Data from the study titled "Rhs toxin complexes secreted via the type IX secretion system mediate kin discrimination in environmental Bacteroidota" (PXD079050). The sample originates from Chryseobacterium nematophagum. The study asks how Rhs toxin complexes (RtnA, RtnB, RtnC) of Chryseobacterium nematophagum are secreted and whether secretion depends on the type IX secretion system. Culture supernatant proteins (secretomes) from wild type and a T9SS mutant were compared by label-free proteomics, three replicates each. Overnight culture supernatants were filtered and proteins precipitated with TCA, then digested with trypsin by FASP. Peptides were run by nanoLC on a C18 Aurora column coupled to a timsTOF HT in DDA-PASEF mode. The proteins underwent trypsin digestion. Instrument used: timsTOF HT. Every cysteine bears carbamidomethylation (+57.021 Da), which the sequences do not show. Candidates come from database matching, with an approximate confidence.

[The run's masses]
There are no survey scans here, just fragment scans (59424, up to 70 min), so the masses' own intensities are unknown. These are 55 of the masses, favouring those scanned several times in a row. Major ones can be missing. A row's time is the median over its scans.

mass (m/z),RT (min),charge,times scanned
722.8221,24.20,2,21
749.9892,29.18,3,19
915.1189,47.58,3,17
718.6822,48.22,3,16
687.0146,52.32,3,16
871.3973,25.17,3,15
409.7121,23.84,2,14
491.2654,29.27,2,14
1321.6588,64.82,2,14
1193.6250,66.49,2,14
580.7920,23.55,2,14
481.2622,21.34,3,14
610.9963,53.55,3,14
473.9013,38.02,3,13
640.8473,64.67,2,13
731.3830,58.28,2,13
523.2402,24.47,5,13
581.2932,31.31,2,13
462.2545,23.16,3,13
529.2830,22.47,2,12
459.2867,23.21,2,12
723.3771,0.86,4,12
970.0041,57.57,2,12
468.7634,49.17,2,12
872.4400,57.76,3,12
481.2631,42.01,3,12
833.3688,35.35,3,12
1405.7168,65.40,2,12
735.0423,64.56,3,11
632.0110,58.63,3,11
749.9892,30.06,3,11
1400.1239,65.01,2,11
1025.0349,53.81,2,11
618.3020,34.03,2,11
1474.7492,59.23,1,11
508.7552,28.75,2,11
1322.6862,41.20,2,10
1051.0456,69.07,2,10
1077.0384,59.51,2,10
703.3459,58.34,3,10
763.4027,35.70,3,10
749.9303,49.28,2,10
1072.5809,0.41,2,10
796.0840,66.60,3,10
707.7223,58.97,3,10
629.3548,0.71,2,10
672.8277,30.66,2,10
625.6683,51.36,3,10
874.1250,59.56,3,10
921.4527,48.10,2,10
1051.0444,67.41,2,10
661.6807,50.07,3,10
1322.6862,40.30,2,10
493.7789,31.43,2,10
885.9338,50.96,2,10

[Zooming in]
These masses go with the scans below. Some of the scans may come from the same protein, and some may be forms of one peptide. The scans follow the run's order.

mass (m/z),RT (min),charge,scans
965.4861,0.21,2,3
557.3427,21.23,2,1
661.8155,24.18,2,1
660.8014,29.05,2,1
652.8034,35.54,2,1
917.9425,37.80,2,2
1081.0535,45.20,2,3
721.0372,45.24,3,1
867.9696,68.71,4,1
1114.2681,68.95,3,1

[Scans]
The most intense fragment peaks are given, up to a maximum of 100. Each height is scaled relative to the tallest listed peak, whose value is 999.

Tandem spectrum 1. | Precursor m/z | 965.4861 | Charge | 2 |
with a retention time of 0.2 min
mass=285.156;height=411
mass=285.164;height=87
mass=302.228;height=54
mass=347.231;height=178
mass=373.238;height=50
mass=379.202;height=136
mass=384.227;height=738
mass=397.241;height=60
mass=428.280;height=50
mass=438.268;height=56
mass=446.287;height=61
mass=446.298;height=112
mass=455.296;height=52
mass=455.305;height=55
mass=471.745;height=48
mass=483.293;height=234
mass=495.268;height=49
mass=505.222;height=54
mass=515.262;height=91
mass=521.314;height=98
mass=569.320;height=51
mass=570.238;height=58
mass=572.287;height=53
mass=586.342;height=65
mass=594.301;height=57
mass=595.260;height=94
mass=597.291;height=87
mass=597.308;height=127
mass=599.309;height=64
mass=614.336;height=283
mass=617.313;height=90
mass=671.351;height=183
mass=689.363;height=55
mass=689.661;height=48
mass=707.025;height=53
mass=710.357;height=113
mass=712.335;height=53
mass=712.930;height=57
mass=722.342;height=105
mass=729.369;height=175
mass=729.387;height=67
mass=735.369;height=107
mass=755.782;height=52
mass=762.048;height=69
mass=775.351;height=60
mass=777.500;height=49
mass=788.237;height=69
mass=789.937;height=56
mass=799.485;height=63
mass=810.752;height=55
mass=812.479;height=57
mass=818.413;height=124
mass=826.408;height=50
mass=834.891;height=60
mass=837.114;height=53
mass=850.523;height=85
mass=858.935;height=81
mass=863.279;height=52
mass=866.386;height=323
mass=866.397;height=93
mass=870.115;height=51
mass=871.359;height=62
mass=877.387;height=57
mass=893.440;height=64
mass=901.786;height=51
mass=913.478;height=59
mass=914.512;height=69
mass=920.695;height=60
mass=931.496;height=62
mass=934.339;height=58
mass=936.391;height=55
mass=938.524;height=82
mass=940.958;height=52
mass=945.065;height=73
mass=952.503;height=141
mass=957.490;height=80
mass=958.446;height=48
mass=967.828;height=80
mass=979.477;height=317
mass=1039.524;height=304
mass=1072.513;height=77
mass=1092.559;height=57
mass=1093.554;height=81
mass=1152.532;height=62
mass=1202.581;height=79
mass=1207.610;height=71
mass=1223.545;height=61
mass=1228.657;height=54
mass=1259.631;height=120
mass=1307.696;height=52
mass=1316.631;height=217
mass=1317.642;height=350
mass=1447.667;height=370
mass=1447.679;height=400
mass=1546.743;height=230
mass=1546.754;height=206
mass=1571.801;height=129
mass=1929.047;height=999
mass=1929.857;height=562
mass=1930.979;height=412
Sequence: NVAVVMGGYSDEYVVSLK, very high
Matched peaks: {"285.156": "b3", "347.231": "y3", "384.227": "b4", "428.280": "y4-H2O", "446.298": "y4", "455.296": "a5", "483.293": "b5", "586.342": "a6", "597.308": "b6-NH3", "614.336": "b6", "671.351": "b7", "710.357": "b8-H2O", "858.935": "y16 2+", "952.503": "y8", "1039.524": "y9", "1202.581": "y10", "1259.631": "y11", "1316.631": "y12", "1317.642": "y12 isotope", "1447.679": "y13", "1546.743": "y14"}

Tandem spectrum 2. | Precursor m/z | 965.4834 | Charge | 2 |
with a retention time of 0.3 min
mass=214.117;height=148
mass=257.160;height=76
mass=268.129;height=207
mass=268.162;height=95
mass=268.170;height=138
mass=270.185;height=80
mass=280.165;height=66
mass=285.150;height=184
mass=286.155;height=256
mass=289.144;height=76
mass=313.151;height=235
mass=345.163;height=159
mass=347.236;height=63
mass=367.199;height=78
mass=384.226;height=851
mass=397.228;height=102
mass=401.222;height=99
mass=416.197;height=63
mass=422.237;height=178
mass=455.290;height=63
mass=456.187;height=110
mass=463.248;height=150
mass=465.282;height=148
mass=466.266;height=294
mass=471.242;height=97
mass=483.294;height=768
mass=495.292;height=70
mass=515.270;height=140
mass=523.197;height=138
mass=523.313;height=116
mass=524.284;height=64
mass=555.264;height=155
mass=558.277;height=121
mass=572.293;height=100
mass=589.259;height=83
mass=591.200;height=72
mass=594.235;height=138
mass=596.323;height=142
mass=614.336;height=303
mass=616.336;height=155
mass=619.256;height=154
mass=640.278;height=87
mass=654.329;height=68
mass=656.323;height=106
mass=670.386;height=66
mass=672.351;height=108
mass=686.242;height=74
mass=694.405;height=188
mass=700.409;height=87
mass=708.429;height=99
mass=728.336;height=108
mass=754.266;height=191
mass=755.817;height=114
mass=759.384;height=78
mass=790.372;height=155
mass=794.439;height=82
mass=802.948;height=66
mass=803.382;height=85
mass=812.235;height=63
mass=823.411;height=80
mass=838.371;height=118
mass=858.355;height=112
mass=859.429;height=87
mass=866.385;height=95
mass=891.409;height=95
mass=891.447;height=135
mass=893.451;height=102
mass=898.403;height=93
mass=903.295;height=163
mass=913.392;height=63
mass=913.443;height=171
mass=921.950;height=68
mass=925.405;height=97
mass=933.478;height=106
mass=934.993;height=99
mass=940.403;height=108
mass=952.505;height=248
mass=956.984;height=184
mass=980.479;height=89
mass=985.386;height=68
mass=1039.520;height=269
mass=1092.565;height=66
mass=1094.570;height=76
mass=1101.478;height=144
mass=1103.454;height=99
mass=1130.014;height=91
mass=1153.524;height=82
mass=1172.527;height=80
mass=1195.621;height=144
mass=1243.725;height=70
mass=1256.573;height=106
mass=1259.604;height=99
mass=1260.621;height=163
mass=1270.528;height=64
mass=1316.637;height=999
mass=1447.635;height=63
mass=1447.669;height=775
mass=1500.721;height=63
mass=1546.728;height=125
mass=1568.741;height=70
The same precursor as scan 1 and at about the same time. Recurring here: that scan's b6, y3, y8, y9, y11, y12, y13 and y14.
Sequence: NVAVVMGGYSDEYVVSLK, very high
Matched peaks: {"214.117": "b2", "257.160": "a3", "268.129": "b3-NH3", "347.236": "y3", "367.199": "b4-NH3", "384.226": "b4", "401.222": "int AVVM", "465.282": "b5-H2O", "466.266": "b5-NH3", "483.294": "b5", "596.323": "b6-H2O", "614.336": "b6", "654.329": "b7-NH3", "708.429": "y6", "823.411": "y15 2+", "891.447": "b9", "952.505": "y8", "956.984": "precursor-NH3 2+", "1039.520": "y9", "1259.604": "y11", "1316.637": "y12", "1447.669": "y13", "1546.728": "y14"}

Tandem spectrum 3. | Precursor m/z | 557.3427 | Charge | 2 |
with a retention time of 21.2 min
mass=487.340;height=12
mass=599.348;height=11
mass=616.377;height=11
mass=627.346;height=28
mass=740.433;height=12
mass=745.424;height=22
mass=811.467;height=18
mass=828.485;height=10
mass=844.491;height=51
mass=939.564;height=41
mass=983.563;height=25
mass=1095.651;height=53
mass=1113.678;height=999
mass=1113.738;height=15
Sequence: IRVEEIAKR, very high
Matched peaks: {"487.340": "y4", "599.348": "y5-NH3", "616.377": "y5", "627.346": "b5", "740.433": "b6", "745.424": "y6", "811.467": "b7", "844.491": "y7", "939.564": "b8", "983.563": "y8-NH3", "1113.678": "precursor"}

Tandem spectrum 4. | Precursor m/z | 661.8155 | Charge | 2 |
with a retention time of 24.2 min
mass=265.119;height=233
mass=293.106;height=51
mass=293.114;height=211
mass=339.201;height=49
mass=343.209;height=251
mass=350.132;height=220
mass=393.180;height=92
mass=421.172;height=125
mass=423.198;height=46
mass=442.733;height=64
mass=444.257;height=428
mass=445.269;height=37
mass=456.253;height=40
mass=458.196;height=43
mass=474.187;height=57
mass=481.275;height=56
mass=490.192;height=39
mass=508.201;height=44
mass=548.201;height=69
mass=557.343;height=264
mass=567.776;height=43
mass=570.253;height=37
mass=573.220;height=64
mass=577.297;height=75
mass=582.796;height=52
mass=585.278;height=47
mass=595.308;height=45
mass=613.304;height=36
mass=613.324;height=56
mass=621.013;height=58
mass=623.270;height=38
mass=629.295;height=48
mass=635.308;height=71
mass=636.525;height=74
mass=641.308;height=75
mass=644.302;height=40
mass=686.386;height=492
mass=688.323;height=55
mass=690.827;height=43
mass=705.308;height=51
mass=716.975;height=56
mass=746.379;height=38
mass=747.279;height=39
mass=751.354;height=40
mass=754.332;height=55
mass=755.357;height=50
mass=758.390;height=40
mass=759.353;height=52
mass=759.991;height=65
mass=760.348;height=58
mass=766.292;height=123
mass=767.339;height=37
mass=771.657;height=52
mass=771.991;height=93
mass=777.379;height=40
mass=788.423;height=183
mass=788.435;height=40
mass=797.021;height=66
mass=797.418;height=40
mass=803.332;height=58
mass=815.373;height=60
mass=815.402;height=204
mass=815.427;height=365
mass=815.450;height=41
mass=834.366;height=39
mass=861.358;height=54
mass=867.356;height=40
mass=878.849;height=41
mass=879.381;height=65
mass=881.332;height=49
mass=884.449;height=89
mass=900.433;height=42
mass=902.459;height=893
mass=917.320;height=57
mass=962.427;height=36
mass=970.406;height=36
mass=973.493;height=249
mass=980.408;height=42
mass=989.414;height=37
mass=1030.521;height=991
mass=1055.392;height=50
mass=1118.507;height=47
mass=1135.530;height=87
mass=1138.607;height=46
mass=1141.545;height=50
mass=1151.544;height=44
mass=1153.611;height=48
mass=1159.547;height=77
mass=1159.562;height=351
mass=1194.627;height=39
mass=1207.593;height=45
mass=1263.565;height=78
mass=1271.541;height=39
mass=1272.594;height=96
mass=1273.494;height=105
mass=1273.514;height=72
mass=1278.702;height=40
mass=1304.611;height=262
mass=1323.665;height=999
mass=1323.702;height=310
Sequence: YEGASEEITPAR, very high
Matched peaks: {"265.119": "a2", "293.114": "b2", "343.209": "y3", "350.132": "b3", "393.180": "a4", "421.172": "b4", "442.733": "y8-H2O 2+", "444.257": "y4", "490.192": "b5-H2O", "508.201": "b5", "557.343": "y5", "686.386": "y6", "766.292": "b7", "797.418": "y7-H2O", "815.427": "y7", "861.358": "b8-H2O", "879.381": "b8", "884.449": "y8-H2O", "902.459": "y8", "962.427": "b9-H2O", "973.493": "y9", "980.408": "b9", "1030.521": "y10", "1141.545": "y11-H2O", "1159.562": "y11"}

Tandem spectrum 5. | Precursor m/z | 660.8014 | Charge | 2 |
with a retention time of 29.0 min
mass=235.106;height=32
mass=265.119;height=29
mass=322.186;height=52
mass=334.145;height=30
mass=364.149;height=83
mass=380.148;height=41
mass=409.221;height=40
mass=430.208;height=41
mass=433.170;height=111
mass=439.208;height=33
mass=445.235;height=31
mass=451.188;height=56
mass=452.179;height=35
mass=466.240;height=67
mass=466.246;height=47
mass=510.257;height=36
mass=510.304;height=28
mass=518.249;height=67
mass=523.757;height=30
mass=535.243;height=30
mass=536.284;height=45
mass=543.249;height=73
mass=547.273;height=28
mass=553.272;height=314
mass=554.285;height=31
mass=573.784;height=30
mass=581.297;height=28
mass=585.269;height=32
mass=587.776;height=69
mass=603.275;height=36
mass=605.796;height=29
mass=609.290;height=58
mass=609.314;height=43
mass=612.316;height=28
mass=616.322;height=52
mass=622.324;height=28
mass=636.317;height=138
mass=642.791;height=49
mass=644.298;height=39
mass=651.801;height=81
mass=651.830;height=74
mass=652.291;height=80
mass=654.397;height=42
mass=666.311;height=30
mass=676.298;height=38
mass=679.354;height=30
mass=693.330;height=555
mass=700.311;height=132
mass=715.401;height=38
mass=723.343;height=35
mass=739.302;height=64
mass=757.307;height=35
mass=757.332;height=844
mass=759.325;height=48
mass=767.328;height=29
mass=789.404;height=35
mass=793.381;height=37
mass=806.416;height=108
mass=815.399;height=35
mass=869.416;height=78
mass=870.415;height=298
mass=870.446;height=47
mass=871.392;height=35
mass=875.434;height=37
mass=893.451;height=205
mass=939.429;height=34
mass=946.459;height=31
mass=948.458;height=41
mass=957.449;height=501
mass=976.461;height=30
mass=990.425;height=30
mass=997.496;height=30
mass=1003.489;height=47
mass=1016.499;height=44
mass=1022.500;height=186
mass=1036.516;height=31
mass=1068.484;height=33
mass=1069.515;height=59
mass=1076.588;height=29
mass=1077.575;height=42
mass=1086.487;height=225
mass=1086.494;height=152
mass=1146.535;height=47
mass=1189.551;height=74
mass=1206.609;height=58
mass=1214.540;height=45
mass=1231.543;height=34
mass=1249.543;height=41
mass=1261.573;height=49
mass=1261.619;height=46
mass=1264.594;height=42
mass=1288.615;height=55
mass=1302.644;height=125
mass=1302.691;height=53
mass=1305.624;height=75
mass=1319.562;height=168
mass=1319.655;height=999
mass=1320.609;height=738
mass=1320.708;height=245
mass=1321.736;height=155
Sequence: AYESLGM[Oxidation]SGFSR, very high
Matched peaks: {"235.106": "b2", "364.149": "b3", "380.148": "int YES", "409.221": "y3", "433.170": "b4-H2O", "451.188": "b4", "466.240": "y4", "535.243": "y10-NH3 2+", "553.272": "y5", "603.275": "b6-H2O", "651.801": "precursor-H2O 2+", "652.291": "precursor-NH3 2+", "693.330": "y7-CH4SO", "700.311": "y6", "757.332": "y7", "806.416": "y8-CH4SO", "870.415": "y8", "893.451": "y9-CH4SO", "939.429": "y9-H2O", "957.449": "y9", "1068.484": "y10-H2O", "1086.487": "y10", "1231.543": "y11-H2O", "1249.543": "y11"}

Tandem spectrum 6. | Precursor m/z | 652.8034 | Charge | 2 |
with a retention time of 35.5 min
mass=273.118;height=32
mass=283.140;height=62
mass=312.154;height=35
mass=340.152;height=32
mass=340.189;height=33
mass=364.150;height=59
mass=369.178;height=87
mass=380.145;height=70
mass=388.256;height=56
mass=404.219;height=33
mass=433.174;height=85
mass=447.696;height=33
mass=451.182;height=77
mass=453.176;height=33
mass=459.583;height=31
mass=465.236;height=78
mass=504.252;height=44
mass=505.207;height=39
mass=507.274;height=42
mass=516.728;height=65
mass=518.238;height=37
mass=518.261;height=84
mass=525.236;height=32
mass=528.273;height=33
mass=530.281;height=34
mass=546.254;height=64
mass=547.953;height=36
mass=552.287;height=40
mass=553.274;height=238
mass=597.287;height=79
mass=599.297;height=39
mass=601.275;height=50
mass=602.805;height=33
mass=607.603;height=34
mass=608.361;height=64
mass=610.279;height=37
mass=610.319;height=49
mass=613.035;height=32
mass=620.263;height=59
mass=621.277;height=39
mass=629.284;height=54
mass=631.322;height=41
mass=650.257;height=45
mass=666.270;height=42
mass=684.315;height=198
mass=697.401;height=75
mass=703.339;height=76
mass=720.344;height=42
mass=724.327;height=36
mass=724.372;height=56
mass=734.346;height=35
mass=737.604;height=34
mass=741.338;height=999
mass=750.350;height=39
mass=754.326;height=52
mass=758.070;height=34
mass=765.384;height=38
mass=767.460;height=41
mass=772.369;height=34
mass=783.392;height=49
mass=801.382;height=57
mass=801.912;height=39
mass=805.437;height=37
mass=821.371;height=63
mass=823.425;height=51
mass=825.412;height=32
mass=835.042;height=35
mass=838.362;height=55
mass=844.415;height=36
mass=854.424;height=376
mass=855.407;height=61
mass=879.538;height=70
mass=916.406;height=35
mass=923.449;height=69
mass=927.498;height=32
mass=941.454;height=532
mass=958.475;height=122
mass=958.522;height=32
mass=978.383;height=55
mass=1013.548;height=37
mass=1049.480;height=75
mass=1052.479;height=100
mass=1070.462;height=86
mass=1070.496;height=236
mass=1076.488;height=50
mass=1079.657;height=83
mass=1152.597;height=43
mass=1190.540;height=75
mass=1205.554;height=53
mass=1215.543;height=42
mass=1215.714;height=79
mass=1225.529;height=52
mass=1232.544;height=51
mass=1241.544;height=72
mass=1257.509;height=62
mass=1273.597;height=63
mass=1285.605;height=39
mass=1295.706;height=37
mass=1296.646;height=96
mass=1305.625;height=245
Relative to scan 5, the neutral mass is about 16.00 Da lighter. The peaks in common include that scan's b3, b4 and y5. Moved by the same mass: scan 5's y6 to 684.315, y7 to 741.338, y8 to 854.424, y9 to 941.454, y10 to 1070.496.
Sequence: AYESLGMSGFSR, very high
Matched peaks: {"364.150": "b3", "380.145": "int YES", "433.174": "b4-H2O", "451.182": "b4", "546.254": "b5-H2O", "553.274": "y5", "684.315": "y6", "741.338": "y7", "854.424": "y8", "923.449": "y9-H2O", "941.454": "y9", "1052.479": "y10-H2O", "1070.496": "y10", "1215.543": "y11-H2O"}

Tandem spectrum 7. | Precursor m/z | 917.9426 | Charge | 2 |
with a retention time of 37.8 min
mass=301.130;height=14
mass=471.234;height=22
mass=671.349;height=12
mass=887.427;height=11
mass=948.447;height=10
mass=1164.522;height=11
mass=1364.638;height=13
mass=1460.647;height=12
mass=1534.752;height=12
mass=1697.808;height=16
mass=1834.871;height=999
Sequence: HYGISITDLCGNEVEK, high
Matched peaks: {"301.130": "b2", "471.234": "b4", "671.349": "b6", "887.427": "b8", "948.447": "y8", "1164.522": "y10", "1364.638": "y12", "1460.647": "b13", "1534.752": "y14", "1697.808": "y15", "1834.871": "precursor"}

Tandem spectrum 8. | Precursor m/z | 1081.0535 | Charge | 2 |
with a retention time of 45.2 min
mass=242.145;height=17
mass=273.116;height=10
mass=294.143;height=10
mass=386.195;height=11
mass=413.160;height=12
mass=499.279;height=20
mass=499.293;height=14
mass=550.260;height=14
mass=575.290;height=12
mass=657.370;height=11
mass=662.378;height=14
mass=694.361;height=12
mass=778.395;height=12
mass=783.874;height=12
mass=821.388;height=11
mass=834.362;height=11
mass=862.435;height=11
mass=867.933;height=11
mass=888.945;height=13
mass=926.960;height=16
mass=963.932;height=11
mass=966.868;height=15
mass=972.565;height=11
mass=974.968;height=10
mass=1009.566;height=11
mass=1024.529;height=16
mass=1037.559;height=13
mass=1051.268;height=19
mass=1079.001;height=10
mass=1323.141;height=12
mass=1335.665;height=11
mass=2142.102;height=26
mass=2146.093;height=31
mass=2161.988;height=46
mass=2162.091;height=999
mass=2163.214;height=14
Sequence: SGQLIYDSLDRNLYNVYK, low
Matched peaks: {"273.116": "b3", "499.293": "b5", "867.933": "b15-H2O 2+"}

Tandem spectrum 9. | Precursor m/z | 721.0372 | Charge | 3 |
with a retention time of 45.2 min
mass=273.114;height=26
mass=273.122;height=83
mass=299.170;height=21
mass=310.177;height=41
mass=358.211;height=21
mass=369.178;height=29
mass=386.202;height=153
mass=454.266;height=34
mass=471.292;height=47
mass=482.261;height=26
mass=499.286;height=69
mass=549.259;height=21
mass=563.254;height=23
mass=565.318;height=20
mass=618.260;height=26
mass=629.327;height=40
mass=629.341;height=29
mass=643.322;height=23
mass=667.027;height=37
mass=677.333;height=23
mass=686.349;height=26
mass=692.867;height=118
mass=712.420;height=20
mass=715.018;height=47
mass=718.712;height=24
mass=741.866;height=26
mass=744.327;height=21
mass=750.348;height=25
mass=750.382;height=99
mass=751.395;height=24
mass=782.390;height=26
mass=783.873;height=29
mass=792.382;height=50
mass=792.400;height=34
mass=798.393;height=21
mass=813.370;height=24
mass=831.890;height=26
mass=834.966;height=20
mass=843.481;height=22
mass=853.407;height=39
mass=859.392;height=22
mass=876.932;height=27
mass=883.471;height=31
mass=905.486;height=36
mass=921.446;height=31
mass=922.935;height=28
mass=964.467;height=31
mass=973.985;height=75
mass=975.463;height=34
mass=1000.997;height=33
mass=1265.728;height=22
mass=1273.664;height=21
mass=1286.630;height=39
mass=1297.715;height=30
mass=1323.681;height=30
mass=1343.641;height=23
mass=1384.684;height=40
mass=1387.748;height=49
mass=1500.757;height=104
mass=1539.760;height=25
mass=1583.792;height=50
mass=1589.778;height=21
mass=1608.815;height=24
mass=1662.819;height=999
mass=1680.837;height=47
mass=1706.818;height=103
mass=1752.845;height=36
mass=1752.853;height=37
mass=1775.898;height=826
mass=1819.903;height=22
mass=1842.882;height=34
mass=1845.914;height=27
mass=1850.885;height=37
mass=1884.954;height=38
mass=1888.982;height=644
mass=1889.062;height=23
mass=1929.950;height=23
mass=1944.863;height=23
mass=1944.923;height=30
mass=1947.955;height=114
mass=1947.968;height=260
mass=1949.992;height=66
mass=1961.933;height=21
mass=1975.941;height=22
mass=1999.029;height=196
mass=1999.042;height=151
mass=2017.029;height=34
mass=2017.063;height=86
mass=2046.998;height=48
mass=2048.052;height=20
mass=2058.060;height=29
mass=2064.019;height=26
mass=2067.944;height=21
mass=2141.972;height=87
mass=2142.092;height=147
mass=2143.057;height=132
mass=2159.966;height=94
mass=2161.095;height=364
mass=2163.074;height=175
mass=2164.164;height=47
Sequence: SGQLIYDSLDRNLYNVYK, very high
Matched peaks: {"273.122": "b3", "299.170": "int GQL", "310.177": "y2", "358.211": "a4", "369.178": "b4-NH3", "386.202": "b4", "471.292": "a5", "482.261": "b5-NH3", "499.286": "b5", "686.349": "y5", "692.867": "y11 2+", "715.018": "precursor-H2O 3+", "741.866": "y12-NH3 2+", "750.382": "y12 2+", "876.932": "b15 2+", "1297.715": "y10", "1662.819": "y13", "1752.853": "b15", "1775.898": "y14", "1888.982": "y15", "1999.029": "y16-H2O", "2017.029": "y16", "2161.095": "precursor"}

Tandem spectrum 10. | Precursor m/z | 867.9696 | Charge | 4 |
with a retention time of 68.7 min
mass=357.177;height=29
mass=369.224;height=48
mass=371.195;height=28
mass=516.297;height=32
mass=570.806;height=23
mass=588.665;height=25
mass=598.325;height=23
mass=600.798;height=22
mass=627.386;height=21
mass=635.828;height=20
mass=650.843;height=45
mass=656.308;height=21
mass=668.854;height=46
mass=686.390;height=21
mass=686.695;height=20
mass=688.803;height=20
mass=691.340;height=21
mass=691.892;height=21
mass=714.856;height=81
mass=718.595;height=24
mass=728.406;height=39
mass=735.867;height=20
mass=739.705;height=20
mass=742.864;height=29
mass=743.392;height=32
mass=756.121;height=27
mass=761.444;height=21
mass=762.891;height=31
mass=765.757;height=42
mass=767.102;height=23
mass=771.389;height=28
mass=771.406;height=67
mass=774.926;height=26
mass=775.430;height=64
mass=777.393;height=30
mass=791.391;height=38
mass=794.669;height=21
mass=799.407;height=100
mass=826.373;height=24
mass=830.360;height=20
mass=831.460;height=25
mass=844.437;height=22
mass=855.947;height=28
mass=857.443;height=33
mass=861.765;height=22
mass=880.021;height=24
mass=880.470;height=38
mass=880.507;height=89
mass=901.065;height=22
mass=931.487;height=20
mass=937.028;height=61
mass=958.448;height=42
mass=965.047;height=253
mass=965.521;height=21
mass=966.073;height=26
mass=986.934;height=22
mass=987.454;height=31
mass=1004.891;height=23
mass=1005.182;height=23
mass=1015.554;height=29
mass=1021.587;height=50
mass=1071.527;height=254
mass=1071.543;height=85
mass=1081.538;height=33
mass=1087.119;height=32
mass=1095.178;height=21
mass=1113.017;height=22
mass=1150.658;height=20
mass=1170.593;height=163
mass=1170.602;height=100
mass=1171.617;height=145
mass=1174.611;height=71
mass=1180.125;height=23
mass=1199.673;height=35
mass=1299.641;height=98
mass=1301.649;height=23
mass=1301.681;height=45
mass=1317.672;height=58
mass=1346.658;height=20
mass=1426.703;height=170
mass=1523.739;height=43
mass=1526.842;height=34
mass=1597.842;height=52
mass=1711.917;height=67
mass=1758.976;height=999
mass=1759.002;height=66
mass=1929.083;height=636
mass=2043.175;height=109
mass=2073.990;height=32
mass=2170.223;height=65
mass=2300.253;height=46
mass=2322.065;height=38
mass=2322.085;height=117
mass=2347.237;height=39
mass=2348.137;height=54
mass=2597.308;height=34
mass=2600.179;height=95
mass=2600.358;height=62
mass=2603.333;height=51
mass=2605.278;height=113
Sequence: KGSEINVDDIVEQLGLPLFVKPNQSGSSLGISK, high
Matched peaks: {"357.177": "int EIN", "371.195": "int EQL", "728.406": "b7", "765.757": "b21 3+", "767.102": "y22 3+", "774.926": "y15 2+", "799.407": "b15 2+", "831.460": "y16 2+", "855.947": "b16 2+", "958.448": "b9", "965.047": "y19 2+", "1021.587": "y20 2+", "1071.527": "b10", "1170.602": "b11", "1174.611": "y12", "1199.673": "y23 2+", "1299.641": "b12", "1523.739": "b14-NH3", "1758.976": "y17", "1929.083": "y19", "2170.223": "y21"}

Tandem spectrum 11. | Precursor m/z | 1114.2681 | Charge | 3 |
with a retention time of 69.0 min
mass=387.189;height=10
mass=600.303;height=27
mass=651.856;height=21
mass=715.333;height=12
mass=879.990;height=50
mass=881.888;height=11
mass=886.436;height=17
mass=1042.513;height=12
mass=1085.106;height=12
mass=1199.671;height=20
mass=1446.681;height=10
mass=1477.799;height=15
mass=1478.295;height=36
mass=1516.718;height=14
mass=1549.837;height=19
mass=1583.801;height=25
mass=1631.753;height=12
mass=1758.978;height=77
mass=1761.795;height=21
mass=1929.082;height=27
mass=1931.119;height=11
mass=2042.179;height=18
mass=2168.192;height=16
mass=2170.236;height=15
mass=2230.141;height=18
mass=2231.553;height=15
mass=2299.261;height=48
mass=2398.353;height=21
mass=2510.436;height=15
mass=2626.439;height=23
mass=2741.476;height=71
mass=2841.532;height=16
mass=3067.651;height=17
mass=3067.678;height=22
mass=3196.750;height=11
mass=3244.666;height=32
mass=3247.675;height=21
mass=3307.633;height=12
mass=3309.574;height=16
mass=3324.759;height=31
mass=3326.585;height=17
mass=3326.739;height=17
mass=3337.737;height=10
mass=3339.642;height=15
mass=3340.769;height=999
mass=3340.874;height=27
Relative to scan 10, this peptide measures about 128.07 Da lighter. Shared peaks include scan 10's y17, y19, y21 and y23 2+. Moved by the same mass: that scan's b11 to 1042.513 (b10 here).
Sequence: GSEINVDDIVEQLGLPLFVKPNQSGSSLGISK, high
Matched peaks: {"387.189": "b4", "600.303": "b6", "651.856": "y13 2+", "715.333": "b7", "879.990": "y17 2+", "1042.513": "b10", "1199.671": "y23 2+", "1477.799": "y28 2+", "1478.295": "y28 2+ isotope", "1758.978": "y17", "1929.082": "y19", "2042.179": "y20", "2170.236": "y21", "2299.261": "y22", "2398.353": "y23", "2626.439": "y25", "2741.476": "y26", "3067.678": "y29", "3196.750": "y30", "3340.769": "precursor"}

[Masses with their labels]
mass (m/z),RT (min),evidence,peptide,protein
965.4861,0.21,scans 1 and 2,NVAVVMGGYSDEYVVSLK,ddl
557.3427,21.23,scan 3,IRVEEIAKR,ddl
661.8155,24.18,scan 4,YEGASEEITPAR,ddl
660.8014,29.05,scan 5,AYESLGM[Oxidation]SGFSR,ddl
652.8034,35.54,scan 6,AYESLGMSGFSR,ddl
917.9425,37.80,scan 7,HYGISITDLCGNEVEK,ddl
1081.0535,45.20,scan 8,SGQLIYDSLDRNLYNVYK (uncertain),"ddl, if the peptide is right"
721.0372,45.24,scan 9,SGQLIYDSLDRNLYNVYK,ddl
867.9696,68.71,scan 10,KGSEINVDDIVEQLGLPLFVKPNQSGSSLGISK,ddl
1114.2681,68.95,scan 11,GSEINVDDIVEQLGLPLFVKPNQSGSSLGISK,ddl

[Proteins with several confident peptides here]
- Scans 1, 2, 3, 4, 5, 6, 7, 9, 10 and 11: 8 peptides of D-alanine--D-alanine ligase (ddl, A0A3M7LDL0). These scans cover residues 5-40, 140-172, 236-247, 254-274 and 307-322 of its 329 residues. Scan 8 may belong here too.